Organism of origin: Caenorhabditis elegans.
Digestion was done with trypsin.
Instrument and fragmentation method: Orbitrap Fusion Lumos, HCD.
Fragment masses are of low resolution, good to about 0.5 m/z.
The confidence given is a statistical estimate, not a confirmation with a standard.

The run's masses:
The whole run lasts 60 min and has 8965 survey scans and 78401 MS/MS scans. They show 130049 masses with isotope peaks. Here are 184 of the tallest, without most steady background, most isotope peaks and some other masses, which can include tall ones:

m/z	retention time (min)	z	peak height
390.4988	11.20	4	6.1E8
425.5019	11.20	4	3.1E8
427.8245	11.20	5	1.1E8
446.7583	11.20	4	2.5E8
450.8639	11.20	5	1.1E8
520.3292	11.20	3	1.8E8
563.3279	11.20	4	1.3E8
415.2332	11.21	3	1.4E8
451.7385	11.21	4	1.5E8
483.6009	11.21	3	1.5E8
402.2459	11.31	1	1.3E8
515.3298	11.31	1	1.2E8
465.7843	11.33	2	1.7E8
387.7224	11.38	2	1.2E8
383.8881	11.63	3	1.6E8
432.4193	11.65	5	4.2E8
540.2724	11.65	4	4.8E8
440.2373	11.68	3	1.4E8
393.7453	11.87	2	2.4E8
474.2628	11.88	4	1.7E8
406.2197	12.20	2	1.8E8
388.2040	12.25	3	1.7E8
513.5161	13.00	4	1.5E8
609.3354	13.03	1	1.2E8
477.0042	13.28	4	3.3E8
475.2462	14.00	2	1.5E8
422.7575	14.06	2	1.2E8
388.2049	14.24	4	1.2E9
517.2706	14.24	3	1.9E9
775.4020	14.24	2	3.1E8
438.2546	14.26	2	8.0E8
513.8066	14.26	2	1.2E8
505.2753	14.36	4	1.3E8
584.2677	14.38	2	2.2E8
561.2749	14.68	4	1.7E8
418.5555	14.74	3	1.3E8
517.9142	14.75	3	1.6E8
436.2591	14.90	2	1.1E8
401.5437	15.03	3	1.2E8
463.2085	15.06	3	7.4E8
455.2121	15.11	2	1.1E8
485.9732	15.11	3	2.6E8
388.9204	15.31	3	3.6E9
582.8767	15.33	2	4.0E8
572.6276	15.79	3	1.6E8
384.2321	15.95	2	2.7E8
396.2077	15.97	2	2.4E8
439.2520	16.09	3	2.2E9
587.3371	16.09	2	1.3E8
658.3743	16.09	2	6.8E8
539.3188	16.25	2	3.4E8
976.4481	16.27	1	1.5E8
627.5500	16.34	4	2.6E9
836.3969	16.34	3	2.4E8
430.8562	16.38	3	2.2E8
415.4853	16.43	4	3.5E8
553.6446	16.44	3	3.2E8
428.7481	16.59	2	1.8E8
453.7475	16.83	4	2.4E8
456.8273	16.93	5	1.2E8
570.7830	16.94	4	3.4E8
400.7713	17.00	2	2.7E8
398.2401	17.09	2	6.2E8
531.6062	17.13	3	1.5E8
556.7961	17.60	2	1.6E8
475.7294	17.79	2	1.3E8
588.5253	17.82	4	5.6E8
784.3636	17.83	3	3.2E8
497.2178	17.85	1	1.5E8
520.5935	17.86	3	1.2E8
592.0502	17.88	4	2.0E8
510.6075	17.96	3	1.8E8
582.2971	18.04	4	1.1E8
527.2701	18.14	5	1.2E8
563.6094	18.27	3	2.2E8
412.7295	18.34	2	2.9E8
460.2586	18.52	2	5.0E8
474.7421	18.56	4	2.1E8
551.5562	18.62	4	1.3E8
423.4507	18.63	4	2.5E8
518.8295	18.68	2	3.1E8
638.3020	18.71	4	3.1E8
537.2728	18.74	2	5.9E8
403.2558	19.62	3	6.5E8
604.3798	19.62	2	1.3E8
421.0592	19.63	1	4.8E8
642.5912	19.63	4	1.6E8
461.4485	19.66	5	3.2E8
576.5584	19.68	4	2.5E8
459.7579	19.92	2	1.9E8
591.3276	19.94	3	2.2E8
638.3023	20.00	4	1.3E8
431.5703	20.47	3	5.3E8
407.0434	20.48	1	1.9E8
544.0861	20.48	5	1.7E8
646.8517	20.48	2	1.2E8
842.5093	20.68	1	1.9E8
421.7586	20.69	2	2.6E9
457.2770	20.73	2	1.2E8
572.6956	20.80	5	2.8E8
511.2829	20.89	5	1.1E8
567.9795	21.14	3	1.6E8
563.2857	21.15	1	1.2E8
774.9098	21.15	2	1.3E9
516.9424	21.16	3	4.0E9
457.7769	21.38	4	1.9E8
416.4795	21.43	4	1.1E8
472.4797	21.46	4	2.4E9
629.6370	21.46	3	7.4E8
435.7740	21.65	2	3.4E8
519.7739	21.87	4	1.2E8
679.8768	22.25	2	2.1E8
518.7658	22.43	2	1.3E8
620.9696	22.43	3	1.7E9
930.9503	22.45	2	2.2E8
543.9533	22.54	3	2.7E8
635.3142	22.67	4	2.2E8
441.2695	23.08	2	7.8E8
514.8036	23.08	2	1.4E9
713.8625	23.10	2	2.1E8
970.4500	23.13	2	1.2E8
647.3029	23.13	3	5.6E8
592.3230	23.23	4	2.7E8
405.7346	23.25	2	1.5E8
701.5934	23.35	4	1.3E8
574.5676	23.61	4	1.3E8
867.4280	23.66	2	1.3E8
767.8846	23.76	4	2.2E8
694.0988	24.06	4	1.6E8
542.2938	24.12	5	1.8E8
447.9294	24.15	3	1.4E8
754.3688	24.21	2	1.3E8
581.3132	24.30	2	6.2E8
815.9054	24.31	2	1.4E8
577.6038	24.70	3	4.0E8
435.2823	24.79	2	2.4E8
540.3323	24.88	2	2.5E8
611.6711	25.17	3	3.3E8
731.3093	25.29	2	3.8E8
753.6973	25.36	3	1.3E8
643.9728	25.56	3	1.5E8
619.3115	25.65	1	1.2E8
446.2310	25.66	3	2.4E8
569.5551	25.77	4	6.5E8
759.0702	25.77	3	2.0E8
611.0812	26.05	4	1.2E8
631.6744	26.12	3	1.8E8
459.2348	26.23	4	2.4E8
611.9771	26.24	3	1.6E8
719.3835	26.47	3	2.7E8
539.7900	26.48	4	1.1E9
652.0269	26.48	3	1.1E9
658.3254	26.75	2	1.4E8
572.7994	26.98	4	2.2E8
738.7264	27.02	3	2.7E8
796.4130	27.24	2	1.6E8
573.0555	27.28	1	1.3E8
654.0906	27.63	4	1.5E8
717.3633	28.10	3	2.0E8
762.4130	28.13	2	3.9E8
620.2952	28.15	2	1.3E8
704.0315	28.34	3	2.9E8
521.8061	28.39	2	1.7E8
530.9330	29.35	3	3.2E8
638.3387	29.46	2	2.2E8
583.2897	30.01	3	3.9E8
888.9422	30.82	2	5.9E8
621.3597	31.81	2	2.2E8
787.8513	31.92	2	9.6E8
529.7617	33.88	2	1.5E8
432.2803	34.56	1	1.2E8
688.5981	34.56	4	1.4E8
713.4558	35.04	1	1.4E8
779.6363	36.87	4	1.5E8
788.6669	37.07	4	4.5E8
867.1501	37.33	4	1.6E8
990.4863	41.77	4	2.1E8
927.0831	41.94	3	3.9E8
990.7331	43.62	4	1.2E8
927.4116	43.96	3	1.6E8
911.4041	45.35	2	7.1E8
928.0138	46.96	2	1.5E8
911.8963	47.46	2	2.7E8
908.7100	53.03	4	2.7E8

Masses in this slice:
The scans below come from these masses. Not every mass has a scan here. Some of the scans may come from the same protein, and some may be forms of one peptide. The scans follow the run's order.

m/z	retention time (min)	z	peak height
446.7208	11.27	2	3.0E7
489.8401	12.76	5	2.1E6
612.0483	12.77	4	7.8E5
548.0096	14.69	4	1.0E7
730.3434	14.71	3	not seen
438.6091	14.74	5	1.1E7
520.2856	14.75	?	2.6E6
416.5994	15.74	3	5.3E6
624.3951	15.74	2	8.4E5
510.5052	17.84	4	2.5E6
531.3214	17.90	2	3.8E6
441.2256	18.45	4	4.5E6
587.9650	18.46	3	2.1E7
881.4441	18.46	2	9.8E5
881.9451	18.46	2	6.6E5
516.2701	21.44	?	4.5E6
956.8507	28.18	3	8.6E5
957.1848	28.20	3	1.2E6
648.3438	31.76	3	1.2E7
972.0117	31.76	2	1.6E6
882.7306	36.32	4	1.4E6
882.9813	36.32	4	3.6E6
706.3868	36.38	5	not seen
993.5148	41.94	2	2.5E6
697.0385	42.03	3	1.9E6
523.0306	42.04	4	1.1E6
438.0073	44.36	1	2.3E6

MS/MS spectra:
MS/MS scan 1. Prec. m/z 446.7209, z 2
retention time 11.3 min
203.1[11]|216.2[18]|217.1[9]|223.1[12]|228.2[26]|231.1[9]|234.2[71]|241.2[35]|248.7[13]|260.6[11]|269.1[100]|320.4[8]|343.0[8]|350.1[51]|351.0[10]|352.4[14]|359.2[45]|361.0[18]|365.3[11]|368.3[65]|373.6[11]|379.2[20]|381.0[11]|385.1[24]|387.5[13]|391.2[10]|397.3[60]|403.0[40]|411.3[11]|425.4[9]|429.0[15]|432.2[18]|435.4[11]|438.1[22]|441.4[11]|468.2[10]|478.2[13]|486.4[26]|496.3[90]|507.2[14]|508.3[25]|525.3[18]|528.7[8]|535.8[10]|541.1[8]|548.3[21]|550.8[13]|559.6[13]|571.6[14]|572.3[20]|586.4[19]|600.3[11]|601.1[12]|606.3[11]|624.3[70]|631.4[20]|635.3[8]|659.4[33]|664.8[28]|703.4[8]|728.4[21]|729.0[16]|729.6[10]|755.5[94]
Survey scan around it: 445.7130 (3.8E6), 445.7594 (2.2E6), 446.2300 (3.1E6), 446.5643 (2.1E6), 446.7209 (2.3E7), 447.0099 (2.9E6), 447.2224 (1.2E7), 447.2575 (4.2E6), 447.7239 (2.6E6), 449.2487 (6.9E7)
Interpretation: HMVQYSK
Est. probability: 99%
Protein: RNAi-Induced Longevity (ril-1, O17694)
Marked peaks:
b2: 269.1
y6: 755.5
b4: 496.3
y2: 234.2
y5: 624.3
b3: 368.3
y3: 397.3
a2: 241.2
b5: 659.4
y4-NH3: 508.3
p-H2O²⁺: 438.1
b6-H2O: 728.4
y3-H2O: 379.2
y4: 525.3

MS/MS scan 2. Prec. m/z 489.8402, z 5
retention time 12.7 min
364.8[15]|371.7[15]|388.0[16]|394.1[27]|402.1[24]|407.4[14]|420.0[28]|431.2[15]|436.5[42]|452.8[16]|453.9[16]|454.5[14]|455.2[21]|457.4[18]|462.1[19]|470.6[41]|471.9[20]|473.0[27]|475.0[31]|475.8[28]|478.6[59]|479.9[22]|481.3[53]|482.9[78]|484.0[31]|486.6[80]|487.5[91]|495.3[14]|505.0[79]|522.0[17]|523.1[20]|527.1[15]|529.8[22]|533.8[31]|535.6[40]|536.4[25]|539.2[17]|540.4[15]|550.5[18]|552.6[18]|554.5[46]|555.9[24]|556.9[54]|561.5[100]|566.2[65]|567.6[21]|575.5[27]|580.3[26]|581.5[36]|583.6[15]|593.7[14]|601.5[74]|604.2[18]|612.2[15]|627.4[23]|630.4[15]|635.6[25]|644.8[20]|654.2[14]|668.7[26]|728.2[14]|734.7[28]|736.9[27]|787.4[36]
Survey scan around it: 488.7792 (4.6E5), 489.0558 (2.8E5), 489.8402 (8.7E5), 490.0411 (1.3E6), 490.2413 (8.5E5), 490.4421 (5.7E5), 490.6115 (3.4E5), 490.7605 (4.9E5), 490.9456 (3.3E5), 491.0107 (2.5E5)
Interpretation: GKEDHHHHEVEHWWGIRQK
Est. probability: 99%
Protein: RNAi-Induced Longevity (ril-1, O17694)
Marked peaks:
y5: 601.5
b9²⁺: 554.5
y6: 787.4
y13³⁺: 581.5
b12²⁺: 736.9
y3: 431.2

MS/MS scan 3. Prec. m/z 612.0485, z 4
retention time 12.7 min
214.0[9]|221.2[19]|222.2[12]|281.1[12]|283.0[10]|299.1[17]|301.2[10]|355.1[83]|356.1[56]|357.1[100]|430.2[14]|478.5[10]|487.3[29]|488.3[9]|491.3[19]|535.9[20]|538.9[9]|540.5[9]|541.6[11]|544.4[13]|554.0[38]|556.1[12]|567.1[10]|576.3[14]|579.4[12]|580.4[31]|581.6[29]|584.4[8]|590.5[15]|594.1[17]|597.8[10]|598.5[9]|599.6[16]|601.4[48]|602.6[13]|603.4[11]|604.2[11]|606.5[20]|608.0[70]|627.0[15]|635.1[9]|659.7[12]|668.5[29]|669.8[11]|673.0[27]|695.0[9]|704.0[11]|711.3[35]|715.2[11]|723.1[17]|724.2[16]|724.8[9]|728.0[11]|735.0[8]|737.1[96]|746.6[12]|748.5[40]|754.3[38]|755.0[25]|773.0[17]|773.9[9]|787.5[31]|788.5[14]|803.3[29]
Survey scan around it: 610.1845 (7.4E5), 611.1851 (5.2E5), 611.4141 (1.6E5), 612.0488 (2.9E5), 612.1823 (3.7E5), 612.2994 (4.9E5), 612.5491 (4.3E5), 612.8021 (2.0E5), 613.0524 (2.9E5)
The same neutral mass as scan 2, at another charge and at about the same time. The peaks in common include scan 2's b12²⁺, y5 and y6.
Interpretation: GKEDHHHHEVEHWWGIRQK
Est. probability: 99%
Protein: RNAi-Induced Longevity (ril-1, O17694)
Marked peaks:
b12²⁺: 737.1
y5: 601.4
y17³⁺: 754.3
b9²⁺ or b13³⁺: 554.0
y16³⁺: 711.3
y6: 787.5
b11²⁺: 668.5
b4: 430.2
y6 M+1: 788.5
y5 M+1: 602.6
y4: 544.4
y10²⁺: 669.8
b5: 567.1
y5-NH3: 584.4

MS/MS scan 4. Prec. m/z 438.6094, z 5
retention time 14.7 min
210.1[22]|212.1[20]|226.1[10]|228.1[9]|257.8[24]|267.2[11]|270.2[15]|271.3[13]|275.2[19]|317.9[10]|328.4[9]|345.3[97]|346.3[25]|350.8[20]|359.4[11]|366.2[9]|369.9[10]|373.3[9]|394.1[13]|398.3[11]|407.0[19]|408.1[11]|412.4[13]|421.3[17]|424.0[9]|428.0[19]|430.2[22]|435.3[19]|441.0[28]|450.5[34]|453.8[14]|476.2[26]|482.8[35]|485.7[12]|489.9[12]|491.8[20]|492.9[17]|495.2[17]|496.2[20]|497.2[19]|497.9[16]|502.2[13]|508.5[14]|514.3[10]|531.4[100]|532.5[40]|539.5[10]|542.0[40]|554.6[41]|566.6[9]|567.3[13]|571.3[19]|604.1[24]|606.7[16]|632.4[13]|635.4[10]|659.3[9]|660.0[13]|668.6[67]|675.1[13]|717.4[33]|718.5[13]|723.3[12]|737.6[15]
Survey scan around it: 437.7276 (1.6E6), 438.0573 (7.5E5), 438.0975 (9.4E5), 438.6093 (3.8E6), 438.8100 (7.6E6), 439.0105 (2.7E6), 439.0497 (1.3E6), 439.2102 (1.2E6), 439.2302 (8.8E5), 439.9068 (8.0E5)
Relative to scan 2, the neutral mass is about 256.15 Da lighter. Shared peaks include scan 2's b9²⁺. Moved by the same mass: that scan's y5 to 345.3 (y3 here), y6 to 531.4 (y4 here).
Interpretation: GKEDHHHHEVEHWWGIR
Est. probability: 99%
Protein: RNAi-Induced Longevity (ril-1, O17694)
Marked peaks:
y4: 531.4
y3: 345.3
b11²⁺: 668.6
b9²⁺: 554.6
y4 M+1: 532.5
y8²⁺: 542.0
y10³⁺: 450.5
y5: 717.4
b4: 430.2
y10²⁺: 675.1
b5: 567.3
y5 M+1: 718.5
b8²⁺: 489.9

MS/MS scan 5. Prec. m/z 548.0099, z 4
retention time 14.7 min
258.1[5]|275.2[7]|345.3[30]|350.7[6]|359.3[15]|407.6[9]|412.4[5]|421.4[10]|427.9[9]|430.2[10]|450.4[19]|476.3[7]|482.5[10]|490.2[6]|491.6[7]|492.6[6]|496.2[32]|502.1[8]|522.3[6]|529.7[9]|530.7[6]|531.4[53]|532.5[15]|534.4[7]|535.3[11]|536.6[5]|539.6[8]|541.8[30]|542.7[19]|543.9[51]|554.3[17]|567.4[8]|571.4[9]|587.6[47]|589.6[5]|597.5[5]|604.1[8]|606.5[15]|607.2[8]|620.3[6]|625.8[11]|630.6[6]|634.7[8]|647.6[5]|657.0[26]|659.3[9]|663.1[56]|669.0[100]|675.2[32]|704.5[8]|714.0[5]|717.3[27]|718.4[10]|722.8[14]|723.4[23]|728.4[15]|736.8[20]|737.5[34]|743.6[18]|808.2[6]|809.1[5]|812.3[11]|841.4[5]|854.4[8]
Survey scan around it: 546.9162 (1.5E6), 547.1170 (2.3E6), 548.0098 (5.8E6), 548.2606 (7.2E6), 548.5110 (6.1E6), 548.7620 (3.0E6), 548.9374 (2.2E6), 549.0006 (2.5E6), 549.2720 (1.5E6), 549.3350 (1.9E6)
Same neutral mass as scan 4, at another charge and at about the same time. The peaks in common include that scan's b4, b5, b9²⁺, y3, y4, y5, y10²⁺ and y10³⁺.
Interpretation: GKEDHHHHEVEHWWGIR
Est. probability: 99%
Protein: RNAi-Induced Longevity (ril-1, O17694)
Marked peaks:
y4: 531.4
p-H2O⁴⁺: 543.9
y13³⁺: 587.6
y10²⁺: 675.2
y11³⁺: 496.2
y3: 345.3
y8²⁺ or y12³⁺: 541.8
y5: 717.3
b12²⁺: 736.8
y10³⁺: 450.4
y11²⁺: 743.6
b9²⁺: 554.3
y9²⁺: 606.5
y4 M+1: 532.5
y5²⁺: 359.3
y12²⁺: 812.3
b4: 430.2
y5 M+1: 718.4
b7²⁺: 421.4
y6²⁺: 427.9
b5: 567.4
y6: 854.4
b6: 704.5
b7: 841.4

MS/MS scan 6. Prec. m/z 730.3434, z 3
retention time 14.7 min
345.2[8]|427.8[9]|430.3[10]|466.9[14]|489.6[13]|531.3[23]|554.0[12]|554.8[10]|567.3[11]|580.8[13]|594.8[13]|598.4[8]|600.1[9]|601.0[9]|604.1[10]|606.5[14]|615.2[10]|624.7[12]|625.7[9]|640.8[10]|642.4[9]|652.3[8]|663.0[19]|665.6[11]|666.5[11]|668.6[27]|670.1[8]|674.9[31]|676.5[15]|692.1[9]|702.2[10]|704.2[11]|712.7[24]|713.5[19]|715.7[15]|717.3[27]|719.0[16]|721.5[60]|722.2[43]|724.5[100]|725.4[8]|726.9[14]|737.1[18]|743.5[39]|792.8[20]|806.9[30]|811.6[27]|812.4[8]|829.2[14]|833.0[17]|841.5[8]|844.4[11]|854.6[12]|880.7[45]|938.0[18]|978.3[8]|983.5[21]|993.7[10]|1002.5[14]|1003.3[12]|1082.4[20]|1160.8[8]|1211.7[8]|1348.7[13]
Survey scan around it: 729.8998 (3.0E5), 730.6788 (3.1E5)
Same neutral mass as scan 5, in a different charge state and at about the same time. The peaks in common include that scan's y3, y4, y5, y6, y6²⁺, y9²⁺, y10²⁺ and y11²⁺.
Interpretation: GKEDHHHHEVEHWWGIR
Est. probability: 99%
Protein: RNAi-Induced Longevity (ril-1, O17694)
Marked peaks:
p-H2O³⁺: 724.5
y13²⁺: 880.7
y11²⁺: 743.5
y10²⁺: 674.9
y5: 717.3
b11²⁺ or y15³⁺: 668.6
y4: 531.3
y7: 983.5
y8: 1082.4
b12²⁺: 737.1
y14²⁺: 938.0
y9²⁺: 606.5
y15²⁺: 1002.5
y10: 1348.7
b8²⁺: 489.6
y6: 854.6
b6: 704.2
b5: 567.3
b4: 430.3
b10²⁺: 604.1
y6²⁺: 427.8
y3: 345.2
b8: 978.3
y9: 1211.7
b7: 841.5

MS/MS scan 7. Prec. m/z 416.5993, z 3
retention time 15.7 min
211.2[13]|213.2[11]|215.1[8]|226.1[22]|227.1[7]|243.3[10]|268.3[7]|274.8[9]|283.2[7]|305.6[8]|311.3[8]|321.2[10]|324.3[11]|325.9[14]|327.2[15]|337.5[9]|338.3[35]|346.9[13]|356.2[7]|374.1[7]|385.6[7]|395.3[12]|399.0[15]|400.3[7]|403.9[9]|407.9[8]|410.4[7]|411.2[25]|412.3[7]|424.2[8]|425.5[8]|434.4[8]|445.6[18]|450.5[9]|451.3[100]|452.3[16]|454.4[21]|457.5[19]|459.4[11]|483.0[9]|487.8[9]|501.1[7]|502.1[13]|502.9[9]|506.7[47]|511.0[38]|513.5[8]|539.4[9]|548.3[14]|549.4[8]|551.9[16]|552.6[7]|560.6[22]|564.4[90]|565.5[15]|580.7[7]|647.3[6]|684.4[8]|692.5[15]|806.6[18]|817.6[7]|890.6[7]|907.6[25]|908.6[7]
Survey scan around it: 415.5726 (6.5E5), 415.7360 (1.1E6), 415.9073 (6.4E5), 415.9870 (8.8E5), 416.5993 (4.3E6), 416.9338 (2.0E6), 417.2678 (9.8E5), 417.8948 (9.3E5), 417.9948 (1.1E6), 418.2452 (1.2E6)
Interpretation: KVLTNKLLYR
Est. probability: 99%
Protein: Small ribosomal subunit protein eS24 (rps-24, Q1XFY9)
Marked peaks:
y3: 451.3
y4: 564.4
y8²⁺: 511.0
y2: 338.3
y7: 907.6
y9²⁺: 560.6
y7²⁺: 454.4
y6: 806.6
y3 M+1: 452.3
y5: 692.5
y4 M+1: 565.5
y5²⁺: 346.9
b2-NH3: 211.2
b3-NH3: 324.3
y2-NH3: 321.2
y6²⁺: 403.9
y7 M+1: 908.6
y7-NH3: 890.6

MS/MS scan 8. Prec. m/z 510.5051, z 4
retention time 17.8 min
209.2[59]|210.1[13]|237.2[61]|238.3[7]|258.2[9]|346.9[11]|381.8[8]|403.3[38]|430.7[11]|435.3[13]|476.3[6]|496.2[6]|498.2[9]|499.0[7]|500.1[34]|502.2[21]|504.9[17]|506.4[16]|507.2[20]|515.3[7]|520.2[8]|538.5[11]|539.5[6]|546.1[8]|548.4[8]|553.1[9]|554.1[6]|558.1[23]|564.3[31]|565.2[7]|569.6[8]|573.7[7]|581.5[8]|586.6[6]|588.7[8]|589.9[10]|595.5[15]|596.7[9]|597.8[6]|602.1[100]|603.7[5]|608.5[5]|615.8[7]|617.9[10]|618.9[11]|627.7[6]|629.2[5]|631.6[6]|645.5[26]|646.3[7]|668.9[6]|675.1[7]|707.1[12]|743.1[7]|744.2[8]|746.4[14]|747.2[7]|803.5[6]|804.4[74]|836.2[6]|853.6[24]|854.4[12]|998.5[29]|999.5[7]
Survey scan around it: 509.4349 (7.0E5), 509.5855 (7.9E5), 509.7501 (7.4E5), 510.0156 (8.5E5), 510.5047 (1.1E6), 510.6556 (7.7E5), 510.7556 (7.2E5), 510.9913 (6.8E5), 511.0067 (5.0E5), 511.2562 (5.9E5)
Interpretation: HVPVDSDNRVDLKEMER
Est. probability: 95%
Protein: Sphingosine-1-phosphate lyase (spl-1, Q9Y194)
Marked peaks:
y15³⁺: 602.1
y13²⁺: 804.4
b2: 237.2
a2: 209.2
y6²⁺: 403.3
y4: 564.3
y10²⁺: 645.5
y14²⁺: 853.6
p-H2O⁴⁺: 506.4
y12²⁺: 746.4
y3: 435.3
y10³⁺: 430.7
y5²⁺: 346.9
b11²⁺: 617.9
y12³⁺: 498.2
b5: 548.4
y14³⁺: 569.6
y9²⁺: 588.7
y4 M+1: 565.2

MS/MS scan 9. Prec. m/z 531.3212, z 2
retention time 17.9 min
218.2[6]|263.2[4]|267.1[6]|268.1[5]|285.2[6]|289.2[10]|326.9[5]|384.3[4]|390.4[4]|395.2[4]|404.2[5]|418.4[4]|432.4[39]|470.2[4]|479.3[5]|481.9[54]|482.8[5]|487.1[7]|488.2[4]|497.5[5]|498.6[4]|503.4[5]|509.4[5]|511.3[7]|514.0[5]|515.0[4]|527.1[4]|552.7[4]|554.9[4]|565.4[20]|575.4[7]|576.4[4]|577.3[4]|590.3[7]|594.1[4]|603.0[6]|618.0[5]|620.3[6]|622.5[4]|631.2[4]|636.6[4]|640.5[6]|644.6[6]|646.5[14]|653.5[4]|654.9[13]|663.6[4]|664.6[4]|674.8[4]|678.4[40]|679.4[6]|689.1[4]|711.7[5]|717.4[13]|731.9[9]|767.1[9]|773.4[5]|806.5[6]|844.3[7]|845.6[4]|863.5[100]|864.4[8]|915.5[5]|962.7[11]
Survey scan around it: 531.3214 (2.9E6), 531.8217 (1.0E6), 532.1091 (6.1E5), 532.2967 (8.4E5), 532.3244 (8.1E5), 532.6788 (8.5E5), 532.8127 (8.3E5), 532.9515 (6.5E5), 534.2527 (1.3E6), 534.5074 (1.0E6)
Interpretation: VVGKLFEAAK
Est. probability: 99%
Protein: RNAi-Induced Longevity (ril-1, O17694)
Marked peaks:
y8: 863.5
y9²⁺: 481.9
y6: 678.4
y8²⁺: 432.4
y5: 565.4
y9: 962.7
y3: 289.2
y8 M+1: 864.4
b6: 644.6
y6 M+1: 679.4
y7: 806.5
y2: 218.2
b5: 497.5
b5-H2O: 479.3
b9: 915.5
y8-H2O: 845.6
b4: 384.3

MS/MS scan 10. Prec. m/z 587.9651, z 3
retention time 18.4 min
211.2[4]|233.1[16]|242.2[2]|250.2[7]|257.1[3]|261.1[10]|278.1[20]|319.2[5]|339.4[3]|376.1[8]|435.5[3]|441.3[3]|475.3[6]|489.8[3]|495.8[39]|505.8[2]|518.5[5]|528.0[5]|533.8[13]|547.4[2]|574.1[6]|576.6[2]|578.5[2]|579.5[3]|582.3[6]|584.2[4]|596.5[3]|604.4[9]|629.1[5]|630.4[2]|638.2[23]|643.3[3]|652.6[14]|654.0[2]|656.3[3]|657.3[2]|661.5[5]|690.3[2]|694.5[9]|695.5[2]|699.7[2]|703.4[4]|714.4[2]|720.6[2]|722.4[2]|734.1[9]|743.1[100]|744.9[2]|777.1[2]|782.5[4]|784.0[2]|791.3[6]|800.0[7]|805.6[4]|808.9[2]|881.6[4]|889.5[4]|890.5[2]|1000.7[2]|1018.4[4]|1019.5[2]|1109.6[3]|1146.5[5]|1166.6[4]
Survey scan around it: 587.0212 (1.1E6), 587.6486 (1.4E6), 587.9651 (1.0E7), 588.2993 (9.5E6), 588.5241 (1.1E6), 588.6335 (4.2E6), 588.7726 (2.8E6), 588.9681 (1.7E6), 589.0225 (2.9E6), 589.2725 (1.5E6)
Interpretation: YNPLKKEGEVEVGHY
Est. probability: 99%
Protein: RNAi-Induced Longevity (ril-1, O17694)
Marked peaks:
y13²⁺: 743.1
y13³⁺: 495.8
y11²⁺: 638.2
b2: 278.1
y14³⁺: 533.8
b2-NH3: 261.1
y5: 604.4
y13-H2O²⁺: 734.1
y3: 376.1
y14²⁺: 800.0
a2: 250.2
y4: 475.3
y2: 319.2
y10: 1146.5
y6: 703.4
y9: 1018.4
y8: 889.5
y8 M+1: 890.5
b13²⁺: 722.4
y9 M+1: 1019.5

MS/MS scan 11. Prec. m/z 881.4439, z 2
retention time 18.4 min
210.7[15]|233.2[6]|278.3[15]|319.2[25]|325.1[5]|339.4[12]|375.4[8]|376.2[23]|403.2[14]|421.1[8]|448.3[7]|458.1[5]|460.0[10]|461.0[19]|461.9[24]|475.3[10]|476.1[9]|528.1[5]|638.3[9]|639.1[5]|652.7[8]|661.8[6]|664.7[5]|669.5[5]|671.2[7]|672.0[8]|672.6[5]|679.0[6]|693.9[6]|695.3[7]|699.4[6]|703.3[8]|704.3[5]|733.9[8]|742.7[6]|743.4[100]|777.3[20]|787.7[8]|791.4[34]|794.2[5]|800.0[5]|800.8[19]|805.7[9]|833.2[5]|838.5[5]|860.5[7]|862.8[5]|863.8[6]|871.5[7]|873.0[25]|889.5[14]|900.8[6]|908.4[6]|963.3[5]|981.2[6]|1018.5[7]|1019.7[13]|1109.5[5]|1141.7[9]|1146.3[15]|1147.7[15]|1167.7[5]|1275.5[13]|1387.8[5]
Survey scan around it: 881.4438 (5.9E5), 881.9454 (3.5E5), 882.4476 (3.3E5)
The same neutral mass as scan 10, in a different charge state and at about the same time. Recurring here: scan 10's y2, y3, y4, y6, y8, y9, y10 and y14²⁺.
Interpretation: YNPLKKEGEVEVGHY
Est. probability: 99%
Protein: RNAi-Induced Longevity (ril-1, O17694)
Marked peaks:
b14²⁺ or y14-H2O²⁺: 791.4
y2: 319.2
y3: 376.2
b2: 278.3
y10: 1146.3
y8: 889.5
y4: 475.3
b10-NH3: 1141.7
y6: 703.3
y8-H2O: 871.5
y9: 1018.5
y14²⁺: 800.0
y12: 1387.8

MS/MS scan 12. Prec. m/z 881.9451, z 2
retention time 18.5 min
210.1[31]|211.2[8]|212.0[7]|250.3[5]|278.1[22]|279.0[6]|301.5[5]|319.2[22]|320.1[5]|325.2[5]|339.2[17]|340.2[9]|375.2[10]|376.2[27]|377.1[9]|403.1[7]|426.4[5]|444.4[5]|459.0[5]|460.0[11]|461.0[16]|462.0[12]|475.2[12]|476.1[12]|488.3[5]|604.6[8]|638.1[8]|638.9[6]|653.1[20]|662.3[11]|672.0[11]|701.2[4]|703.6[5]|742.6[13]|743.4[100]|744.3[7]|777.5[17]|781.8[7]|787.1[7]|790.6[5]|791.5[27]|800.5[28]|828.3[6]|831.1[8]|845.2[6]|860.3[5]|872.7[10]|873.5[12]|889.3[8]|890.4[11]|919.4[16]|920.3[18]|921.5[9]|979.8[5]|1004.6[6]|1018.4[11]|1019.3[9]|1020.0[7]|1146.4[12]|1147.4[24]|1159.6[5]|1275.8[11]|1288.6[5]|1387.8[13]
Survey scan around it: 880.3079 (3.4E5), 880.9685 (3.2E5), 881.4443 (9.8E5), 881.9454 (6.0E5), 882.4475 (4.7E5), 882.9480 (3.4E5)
Interpretation: YNPLKKEGEVEVGHY with an M+1 precursor
Est. probability: 99%
Protein: RNAi-Induced Longevity (ril-1, O17694)
Marked peaks:
y3: 376.2
b2: 278.1
y2: 319.2
y12: 1387.8
b7: 873.5
y4: 475.2
y9: 1018.4
b3: 375.2
p-H2O²⁺: 872.7
y3 M+1: 377.1
y11²⁺: 638.1
y8: 889.3
b4: 488.3

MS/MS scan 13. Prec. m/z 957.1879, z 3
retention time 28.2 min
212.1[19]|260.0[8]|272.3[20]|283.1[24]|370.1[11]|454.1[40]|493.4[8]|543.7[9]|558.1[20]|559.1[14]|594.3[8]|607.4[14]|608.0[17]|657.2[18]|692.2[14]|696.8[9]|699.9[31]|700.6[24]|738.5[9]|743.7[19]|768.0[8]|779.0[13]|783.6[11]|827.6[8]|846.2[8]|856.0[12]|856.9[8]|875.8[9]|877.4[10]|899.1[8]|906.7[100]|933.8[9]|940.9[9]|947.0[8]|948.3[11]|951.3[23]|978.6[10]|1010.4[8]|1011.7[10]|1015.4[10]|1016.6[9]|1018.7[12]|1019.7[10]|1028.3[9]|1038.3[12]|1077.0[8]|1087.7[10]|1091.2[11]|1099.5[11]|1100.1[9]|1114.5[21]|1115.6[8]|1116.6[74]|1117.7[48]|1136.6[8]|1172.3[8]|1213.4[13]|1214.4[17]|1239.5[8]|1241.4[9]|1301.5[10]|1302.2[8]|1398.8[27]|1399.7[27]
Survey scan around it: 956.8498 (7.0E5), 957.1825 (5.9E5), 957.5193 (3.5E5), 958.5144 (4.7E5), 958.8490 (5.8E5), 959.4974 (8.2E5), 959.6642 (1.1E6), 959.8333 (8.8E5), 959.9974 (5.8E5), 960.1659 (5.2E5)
Interpretation: WTAETVKGAAVVVASPNAPIPATDLHPR with an M+1 precursor
Est. probability: 99%
Protein: RNAi-Induced Longevity (ril-1, O17694)
Marked peaks:
y8: 906.7
y10: 1116.6
y10 M+1: 1117.7
y8²⁺: 454.1
y13²⁺: 699.9
y13: 1398.8
y13 M+1: 1399.7
p-H2O³⁺: 951.3
b11: 1114.5
b11²⁺: 558.1
y2: 272.3
y14²⁺: 743.7
b13²⁺: 657.2
b12²⁺: 607.4
y15²⁺: 779.0
y22²⁺: 1091.2
b10: 1015.4
y6: 738.5
y11²⁺: 594.3
b27³⁺: 899.1
b11 M+1: 1115.6
a2: 260.0

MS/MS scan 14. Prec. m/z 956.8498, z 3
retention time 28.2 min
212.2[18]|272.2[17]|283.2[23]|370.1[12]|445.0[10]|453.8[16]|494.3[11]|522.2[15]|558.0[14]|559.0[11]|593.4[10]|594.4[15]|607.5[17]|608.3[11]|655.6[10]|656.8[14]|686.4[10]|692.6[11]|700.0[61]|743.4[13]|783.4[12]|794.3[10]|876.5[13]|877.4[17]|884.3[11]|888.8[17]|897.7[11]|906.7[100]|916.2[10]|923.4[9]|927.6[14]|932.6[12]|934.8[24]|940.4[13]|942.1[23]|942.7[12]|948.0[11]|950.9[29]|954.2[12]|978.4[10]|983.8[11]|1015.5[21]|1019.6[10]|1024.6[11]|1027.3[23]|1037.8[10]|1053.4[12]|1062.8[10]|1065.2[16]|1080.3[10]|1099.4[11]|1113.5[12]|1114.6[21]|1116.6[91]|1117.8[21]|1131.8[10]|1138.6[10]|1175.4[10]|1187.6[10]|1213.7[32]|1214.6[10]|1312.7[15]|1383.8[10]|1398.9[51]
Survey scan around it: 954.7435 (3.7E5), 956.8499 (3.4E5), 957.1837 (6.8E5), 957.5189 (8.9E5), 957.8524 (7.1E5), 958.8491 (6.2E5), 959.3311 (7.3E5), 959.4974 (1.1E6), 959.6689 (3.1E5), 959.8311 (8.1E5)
Interpretation: WTAETVKGAAVVVASPNAPIPATDLHPR
Est. probability: 99%
Protein: RNAi-Induced Longevity (ril-1, O17694)
Marked peaks:
y8: 906.7
y10: 1116.6
y13²⁺: 700.0
y13: 1398.9
b12: 1213.7
p-H2O³⁺: 950.9
y21²⁺: 1027.3
b11: 1114.6
b10: 1015.5
b12²⁺: 607.5
y2: 272.2
y8²⁺: 453.8
y11²⁺: 594.4
y4: 522.2
b13: 1312.7
b13²⁺: 656.8
b11²⁺: 558.0
y18²⁺: 927.6
y14²⁺: 743.4
b14²⁺: 692.6
y9: 1019.6
y11: 1187.6
b14: 1383.8
b12 M+1: 1214.6
y23-H2O²⁺: 1131.8

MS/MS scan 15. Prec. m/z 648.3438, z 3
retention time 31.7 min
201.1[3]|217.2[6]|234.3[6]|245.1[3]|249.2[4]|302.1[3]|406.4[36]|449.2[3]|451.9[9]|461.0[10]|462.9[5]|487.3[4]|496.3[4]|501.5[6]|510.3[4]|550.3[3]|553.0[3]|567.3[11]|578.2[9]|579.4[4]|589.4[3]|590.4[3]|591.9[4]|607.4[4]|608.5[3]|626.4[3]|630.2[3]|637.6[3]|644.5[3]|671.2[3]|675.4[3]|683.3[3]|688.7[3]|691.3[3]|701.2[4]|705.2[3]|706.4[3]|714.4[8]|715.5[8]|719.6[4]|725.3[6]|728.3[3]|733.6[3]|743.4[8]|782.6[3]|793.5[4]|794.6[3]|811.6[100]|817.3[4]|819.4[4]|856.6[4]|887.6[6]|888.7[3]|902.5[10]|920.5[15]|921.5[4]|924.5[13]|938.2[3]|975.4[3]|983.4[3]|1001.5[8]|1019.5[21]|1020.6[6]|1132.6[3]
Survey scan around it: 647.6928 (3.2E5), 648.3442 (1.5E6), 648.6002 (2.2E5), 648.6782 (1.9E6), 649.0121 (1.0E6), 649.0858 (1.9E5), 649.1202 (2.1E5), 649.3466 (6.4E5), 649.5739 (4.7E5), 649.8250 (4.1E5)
Interpretation: LYKTTPDTVIPFGFESK
Est. probability: 99%
Protein: Small ribosomal subunit protein eS24 (rps-24, Q1XFY9)
Marked peaks:
y7: 811.6
y7²⁺: 406.4
b9: 1019.5
b8: 920.5
y8: 924.5
y5: 567.3
b8-H2O: 902.5
b8²⁺: 461.0
b8-H2O²⁺: 451.9
b9-H2O: 1001.5
y6: 714.4
y2: 234.3
b9 M+1: 1020.6
y8²⁺: 462.9
b8 M+1: 921.5
b5: 607.4
y4: 510.3
y7-H2O: 793.5
a2: 249.2
y13²⁺: 719.6
b10: 1132.6
b5-H2O: 589.4
y5-NH3: 550.3

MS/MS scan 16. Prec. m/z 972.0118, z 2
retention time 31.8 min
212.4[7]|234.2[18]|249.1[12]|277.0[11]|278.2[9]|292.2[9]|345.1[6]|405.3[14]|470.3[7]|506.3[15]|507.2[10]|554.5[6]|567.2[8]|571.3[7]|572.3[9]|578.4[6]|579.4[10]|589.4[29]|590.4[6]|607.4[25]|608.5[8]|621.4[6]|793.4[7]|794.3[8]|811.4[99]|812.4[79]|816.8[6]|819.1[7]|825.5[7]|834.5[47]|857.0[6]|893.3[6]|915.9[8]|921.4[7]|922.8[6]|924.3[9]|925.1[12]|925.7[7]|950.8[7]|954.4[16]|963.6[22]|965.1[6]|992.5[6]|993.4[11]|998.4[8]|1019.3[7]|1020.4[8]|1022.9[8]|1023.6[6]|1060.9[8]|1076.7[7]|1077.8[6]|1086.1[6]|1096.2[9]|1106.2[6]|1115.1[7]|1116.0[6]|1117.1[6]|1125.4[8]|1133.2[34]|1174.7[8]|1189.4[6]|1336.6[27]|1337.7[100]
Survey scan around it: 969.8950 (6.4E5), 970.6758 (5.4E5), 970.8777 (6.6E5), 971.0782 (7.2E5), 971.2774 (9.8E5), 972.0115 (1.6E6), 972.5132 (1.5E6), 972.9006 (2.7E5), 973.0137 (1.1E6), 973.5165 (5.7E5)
The same neutral mass as scan 15, in a different charge state and at about the same time. Shared peaks include scan 15's b5, y2, y5, y7 and y8.
Interpretation: LYKTTPDTVIPFGFESK
Est. probability: 99%
Protein: Small ribosomal subunit protein eS24 (rps-24, Q1XFY9)
Marked peaks:
y7: 811.4
b5-H2O: 589.4
y12: 1336.6
b5: 607.4
y2: 234.2
b4: 506.3
b3: 405.3
a2: 249.1
b2: 277.0
a5: 579.4
y8: 924.3
y7-NH3: 794.3
b5 M+1: 608.5
y5: 567.2
y7-H2O: 793.4
y3-H2O: 345.1

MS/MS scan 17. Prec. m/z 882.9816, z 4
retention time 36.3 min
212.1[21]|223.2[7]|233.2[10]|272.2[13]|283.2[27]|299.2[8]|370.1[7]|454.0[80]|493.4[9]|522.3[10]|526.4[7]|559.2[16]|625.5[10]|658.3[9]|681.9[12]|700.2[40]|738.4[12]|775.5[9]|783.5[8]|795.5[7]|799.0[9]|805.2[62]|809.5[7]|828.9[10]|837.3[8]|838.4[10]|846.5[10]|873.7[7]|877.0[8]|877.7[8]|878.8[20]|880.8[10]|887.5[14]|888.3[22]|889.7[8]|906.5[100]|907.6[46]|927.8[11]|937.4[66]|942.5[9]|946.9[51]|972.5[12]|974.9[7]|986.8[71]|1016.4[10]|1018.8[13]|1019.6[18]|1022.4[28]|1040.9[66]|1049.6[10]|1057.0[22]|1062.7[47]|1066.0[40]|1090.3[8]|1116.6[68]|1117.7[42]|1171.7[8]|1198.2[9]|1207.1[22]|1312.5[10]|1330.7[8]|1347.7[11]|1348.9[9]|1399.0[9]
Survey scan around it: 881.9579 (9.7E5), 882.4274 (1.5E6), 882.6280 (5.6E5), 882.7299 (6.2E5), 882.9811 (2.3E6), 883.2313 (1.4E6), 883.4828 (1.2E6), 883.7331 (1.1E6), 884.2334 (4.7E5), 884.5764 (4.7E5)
Interpretation: LFEAAKWTAETVKGAAVVVASPNAPIPATDLHPR with an M+1 precursor
Est. probability: 90%
Not ruled out: LFEAAKWTAETVKGAAVVVASPN(+0.98)APIPATDLHPR 5%
Protein: RNAi-Induced Longevity (ril-1, O17694)
Marked peaks, assuming the first:
y8: 906.5
y8²⁺: 454.0
b19²⁺: 986.8
y10: 1116.6
b18²⁺: 937.4
b31³⁺ or y31-H2O³⁺: 1040.9
b24³⁺: 805.2
y8 M+1: 907.6
y10 M+1: 1117.7
b21²⁺: 1066.0
b20²⁺: 1022.4
b24²⁺: 1207.1
y9: 1019.6
b17²⁺: 887.5
y2: 272.2
b20³⁺: 681.9
y6: 738.4
b12: 1347.7
y18²⁺: 927.8
y16²⁺ or b16-H2O²⁺: 828.9
b7: 846.5
y4: 522.3
a2: 233.2
b19³⁺: 658.3
b12 M+1: 1348.9
y32³⁺: 1090.3
b12-NH3: 1330.7
y7: 809.5

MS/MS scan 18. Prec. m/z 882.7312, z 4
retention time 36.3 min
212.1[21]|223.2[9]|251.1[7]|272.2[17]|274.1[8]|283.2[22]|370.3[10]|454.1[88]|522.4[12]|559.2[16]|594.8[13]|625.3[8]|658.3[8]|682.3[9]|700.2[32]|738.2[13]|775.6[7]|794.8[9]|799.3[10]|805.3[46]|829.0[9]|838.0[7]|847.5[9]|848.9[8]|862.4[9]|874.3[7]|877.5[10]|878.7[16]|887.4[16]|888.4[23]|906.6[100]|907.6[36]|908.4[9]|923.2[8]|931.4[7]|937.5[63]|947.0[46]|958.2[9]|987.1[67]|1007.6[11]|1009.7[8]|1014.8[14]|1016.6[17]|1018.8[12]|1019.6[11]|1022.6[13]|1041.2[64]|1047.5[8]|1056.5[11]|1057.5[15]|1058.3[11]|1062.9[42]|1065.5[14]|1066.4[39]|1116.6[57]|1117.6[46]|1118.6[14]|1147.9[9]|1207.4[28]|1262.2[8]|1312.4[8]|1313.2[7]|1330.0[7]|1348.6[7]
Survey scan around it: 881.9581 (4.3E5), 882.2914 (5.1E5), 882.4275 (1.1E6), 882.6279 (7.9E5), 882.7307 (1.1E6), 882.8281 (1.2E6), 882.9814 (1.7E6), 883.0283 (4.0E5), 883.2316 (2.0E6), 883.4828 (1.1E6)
Relative to scan 14, this peptide measures about 659.37 Da heavier. Shared peaks include that scan's y2, y4, y8, y8²⁺, y10 and y13²⁺. Moved by the same mass, divided by the ion's charge: scan 14's b11²⁺ to 887.4 (b17²⁺ here), b14²⁺ to 1022.6 (b20²⁺ here).
Interpretation: LFEAAKWTAETVKGAAVVVASPNAPIPATDLHPR
Est. probability: 99%
Protein: RNAi-Induced Longevity (ril-1, O17694)
Marked peaks:
y8: 906.6
y8²⁺: 454.1
y10: 1116.6
y10 M+1: 1117.6
y8 M+1: 907.6
y13²⁺: 700.2
y2: 272.2
b17²⁺: 887.4
b21²⁺: 1065.5
y6 or b13²⁺: 738.2
b20²⁺: 1022.6
y4: 522.4
y24³⁺: 794.8
b19³⁺: 658.3
b16²⁺: 838.0

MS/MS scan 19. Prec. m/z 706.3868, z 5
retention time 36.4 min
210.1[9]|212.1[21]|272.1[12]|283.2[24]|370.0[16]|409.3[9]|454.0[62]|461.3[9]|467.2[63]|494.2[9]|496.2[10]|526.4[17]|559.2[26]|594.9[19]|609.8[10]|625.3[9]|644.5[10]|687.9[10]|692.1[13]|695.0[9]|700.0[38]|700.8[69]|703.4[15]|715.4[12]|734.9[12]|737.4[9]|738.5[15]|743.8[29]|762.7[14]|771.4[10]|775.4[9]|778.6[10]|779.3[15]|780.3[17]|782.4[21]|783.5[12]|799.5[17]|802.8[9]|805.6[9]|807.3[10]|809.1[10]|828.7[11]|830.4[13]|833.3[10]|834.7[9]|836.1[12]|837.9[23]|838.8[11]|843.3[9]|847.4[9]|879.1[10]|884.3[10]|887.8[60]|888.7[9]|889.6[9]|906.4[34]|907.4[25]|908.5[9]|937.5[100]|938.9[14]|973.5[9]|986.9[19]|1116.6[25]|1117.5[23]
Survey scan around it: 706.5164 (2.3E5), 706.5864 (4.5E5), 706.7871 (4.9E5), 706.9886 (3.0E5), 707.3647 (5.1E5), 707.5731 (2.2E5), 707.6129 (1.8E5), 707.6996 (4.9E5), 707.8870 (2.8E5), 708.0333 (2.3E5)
The same neutral mass as scan 18, at another charge and at about the same time. Recurring here: scan 18's b17²⁺, y2, y8, y8²⁺, y10 and y13²⁺.
Interpretation: LFEAAKWTAETVKGAAVVVASPNAPIPATDLHPR
Est. probability: 90%
Protein: RNAi-Induced Longevity (ril-1, O17694)
Marked peaks:
b18²⁺: 937.5
y8²⁺: 454.0
b17²⁺: 887.8
y13²⁺: 700.0
y8: 906.4
y10: 1116.6
y8 M+1: 907.4
b19²⁺: 986.9
y6 or b13²⁺: 738.5
y2: 272.1
b4: 461.3
y3: 409.3

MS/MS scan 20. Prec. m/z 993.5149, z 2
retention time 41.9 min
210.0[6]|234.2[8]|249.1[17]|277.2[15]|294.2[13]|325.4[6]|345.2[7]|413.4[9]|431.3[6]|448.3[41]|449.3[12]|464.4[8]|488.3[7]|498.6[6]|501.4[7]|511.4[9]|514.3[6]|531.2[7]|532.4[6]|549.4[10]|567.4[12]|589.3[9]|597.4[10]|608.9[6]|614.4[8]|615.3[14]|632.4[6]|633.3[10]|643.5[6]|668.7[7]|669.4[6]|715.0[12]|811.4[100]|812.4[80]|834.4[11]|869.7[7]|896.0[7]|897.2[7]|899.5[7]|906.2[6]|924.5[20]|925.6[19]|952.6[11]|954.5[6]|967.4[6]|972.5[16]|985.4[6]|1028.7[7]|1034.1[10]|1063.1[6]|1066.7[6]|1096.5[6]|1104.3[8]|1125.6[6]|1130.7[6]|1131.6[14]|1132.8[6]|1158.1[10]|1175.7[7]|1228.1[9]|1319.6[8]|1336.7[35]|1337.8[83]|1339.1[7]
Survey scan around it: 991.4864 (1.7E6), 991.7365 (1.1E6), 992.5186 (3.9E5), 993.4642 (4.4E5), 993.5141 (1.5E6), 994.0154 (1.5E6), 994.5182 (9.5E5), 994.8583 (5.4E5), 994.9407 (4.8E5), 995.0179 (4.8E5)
Against scan 15, the neutral mass is about 43.01 Da heavier. Recurring here: that scan's y2, y5, y7 and y8. Moved by the same mass: scan 15's b10 to 1175.7.
Interpretation: LYK(+43.01)TTPDTVIPFGFESK
Est. probability: 90%
Protein: Small ribosomal subunit protein eS24 (rps-24, Q1XFY9)
Marked peaks:
y7: 811.4
b3: 448.3
y12: 1336.7
y8: 924.5
a2: 249.1
b2: 277.2
y5: 567.4
b3 M+1: 449.3
a7: 834.4
b4: 549.4
b5-NH3: 633.3
y2: 234.2
y12-NH3: 1319.6
y3-H2O: 345.2
b10: 1175.7
b3-NH3: 431.3
b5-H2O: 632.4

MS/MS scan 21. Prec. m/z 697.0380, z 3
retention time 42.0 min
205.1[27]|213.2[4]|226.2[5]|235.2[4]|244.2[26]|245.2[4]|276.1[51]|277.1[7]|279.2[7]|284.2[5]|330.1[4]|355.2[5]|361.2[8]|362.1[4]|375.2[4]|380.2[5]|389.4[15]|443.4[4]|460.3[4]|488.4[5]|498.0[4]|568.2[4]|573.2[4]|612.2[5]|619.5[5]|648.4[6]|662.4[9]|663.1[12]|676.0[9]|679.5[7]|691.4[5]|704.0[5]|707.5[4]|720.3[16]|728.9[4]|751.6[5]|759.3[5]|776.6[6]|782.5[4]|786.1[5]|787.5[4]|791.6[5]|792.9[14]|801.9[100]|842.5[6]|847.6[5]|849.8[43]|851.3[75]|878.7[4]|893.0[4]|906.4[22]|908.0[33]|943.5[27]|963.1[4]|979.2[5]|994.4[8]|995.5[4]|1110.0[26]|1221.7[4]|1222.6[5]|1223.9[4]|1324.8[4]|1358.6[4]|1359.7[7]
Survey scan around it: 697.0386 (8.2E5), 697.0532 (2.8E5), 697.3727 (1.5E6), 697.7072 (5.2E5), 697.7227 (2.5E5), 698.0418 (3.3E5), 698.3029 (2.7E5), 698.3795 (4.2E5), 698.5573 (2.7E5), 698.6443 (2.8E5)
Interpretation: GFALVYDTIDFAKKFEPK
Est. probability: 99%
Protein: Small ribosomal subunit protein eS24 (rps-24, Q1XFY9)
Marked peaks:
y13²⁺: 801.9
y14²⁺: 851.3
b3: 276.1
b15-H2O²⁺: 849.8
b2: 205.1
y16²⁺: 943.5
y2: 244.2
y12²⁺: 720.3
y11²⁺: 662.4
a4: 361.2
y3-H2O: 355.2
b5: 488.4
y2-H2O: 226.2
y7: 847.6
y10: 1222.6
a5: 460.3
y8²⁺: 498.0

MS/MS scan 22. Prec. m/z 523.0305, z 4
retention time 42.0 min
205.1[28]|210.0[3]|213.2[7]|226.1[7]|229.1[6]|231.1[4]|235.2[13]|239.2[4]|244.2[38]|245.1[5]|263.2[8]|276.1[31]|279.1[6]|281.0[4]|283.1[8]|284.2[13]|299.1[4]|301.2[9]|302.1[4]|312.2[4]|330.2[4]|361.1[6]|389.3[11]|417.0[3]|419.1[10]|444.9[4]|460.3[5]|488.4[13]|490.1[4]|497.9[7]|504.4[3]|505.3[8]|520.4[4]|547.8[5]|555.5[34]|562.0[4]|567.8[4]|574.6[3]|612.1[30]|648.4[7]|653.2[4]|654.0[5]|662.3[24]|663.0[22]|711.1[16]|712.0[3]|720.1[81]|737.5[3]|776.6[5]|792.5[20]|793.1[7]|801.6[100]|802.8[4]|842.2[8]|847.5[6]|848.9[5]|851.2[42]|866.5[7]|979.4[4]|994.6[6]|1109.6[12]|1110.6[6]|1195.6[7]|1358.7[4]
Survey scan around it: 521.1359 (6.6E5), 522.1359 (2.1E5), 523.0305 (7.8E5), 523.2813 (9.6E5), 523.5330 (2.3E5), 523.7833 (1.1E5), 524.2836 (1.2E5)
Same neutral mass as scan 21, in a different charge state and at about the same time. The peaks in common include that scan's b5, y2, y7, y8²⁺, y11²⁺, y12²⁺, y13²⁺ and y14²⁺.
Interpretation: GFALVYDTIDFAKKFEPK
Est. probability: 99%
Protein: Small ribosomal subunit protein eS24 (rps-24, Q1XFY9)
Marked peaks:
y13²⁺: 801.6
y12²⁺: 720.1
y14²⁺: 851.2
y2: 244.2
y9²⁺: 555.5
b3: 276.1
y10²⁺: 612.1
b2: 205.1
y11²⁺: 662.3
y13-H2O²⁺: 792.5
y12-H2O²⁺: 711.1
b5: 488.4
y9: 1109.6
b4: 389.3
y14-H2O²⁺: 842.2
y8²⁺: 497.9
y2-H2O: 226.1
y8: 994.6
y7: 847.5
y9 M+1: 1110.6
a5: 460.3
y4: 520.4

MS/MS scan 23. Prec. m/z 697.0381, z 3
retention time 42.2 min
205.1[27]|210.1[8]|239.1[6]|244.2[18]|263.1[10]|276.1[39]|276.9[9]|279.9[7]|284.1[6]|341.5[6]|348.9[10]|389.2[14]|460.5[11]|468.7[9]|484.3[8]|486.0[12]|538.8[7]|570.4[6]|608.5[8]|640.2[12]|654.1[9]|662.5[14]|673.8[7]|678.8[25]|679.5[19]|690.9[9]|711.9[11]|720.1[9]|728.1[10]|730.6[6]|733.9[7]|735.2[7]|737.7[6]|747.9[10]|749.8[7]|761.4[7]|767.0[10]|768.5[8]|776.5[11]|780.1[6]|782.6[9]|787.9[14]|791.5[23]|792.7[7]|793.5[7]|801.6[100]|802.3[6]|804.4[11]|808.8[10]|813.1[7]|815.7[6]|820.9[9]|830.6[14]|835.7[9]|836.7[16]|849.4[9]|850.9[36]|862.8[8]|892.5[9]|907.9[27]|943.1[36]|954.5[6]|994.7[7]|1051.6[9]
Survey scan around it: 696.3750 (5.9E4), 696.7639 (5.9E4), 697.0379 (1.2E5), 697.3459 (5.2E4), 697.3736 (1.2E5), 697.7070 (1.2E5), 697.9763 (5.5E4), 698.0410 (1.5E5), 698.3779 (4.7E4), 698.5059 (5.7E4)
The same precursor as scan 21 and at about the same time. Shared peaks include that scan's b2, b3, y2, y11²⁺, y12²⁺, y13²⁺, y14²⁺ and y16²⁺.
Interpretation: GFALVYDTIDFAKKFEPK
Est. probability: 99%
Protein: Small ribosomal subunit protein eS24 (rps-24, Q1XFY9)
Marked peaks:
y13²⁺: 801.6
b3: 276.1
y14²⁺: 850.9
y16²⁺: 943.1
b2: 205.1
y15²⁺: 907.9
y2: 244.2
b4: 389.2
y11²⁺: 662.5
y6 or b14-H2O²⁺: 776.5
b8-H2O: 849.4
y12²⁺: 720.1
y8: 994.7

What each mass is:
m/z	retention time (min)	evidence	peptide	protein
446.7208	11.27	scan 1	HMVQYSK	ril-1
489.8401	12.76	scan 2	GKEDHHHHEVEHWWGIRQK	ril-1
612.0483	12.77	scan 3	GKEDHHHHEVEHWWGIRQK	ril-1
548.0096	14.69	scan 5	GKEDHHHHEVEHWWGIR	ril-1
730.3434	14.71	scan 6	GKEDHHHHEVEHWWGIR	ril-1
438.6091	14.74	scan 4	GKEDHHHHEVEHWWGIR	ril-1
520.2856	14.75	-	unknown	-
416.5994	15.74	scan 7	KVLTNKLLYR	rps-24
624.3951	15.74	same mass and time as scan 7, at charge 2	KVLTNKLLYR	rps-24
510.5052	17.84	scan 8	HVPVDSDNRVDLKEMER	spl-1
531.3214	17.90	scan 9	VVGKLFEAAK	ril-1
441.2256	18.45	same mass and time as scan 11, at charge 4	YNPLKKEGEVEVGHY	ril-1
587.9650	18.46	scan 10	YNPLKKEGEVEVGHY	ril-1
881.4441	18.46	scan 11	YNPLKKEGEVEVGHY	ril-1
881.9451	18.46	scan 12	YNPLKKEGEVEVGHY with an M+1 precursor	ril-1
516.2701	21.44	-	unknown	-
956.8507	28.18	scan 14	WTAETVKGAAVVVASPNAPIPATDLHPR	ril-1
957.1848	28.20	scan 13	WTAETVKGAAVVVASPNAPIPATDLHPR with an M+1 precursor	ril-1
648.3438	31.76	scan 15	LYKTTPDTVIPFGFESK	rps-24
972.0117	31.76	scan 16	LYKTTPDTVIPFGFESK	rps-24
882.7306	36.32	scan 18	LFEAAKWTAETVKGAAVVVASPNAPIPATDLHPR	ril-1
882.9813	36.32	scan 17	LFEAAKWTAETVKGAAVVVASPNAPIPATDLHPR with an M+1 precursor	ril-1
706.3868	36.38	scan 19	LFEAAKWTAETVKGAAVVVASPNAPIPATDLHPR	ril-1
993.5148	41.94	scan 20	LYK(+43.01)TTPDTVIPFGFESK	rps-24
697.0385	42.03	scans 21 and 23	GFALVYDTIDFAKKFEPK	rps-24
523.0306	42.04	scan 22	GFALVYDTIDFAKKFEPK	rps-24
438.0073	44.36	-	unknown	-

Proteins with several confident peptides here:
- Scans 1, 2, 3, 4, 5, 6, 9, 10, 11, 12, 13, 14, 17, 18 and 19: 7 peptides of RNAi-Induced Longevity (ril-1, O17694). These scans cover residues 2-39, 90-115 and 125-139 of its 139 residues.
- Scans 7, 15, 16, 20, 21, 22 and 23: 3 peptides of Small ribosomal subunit protein eS24 (rps-24, Q1XFY9). These scans cover residues 11-20, 47-63 and 71-88 of its 131 residues.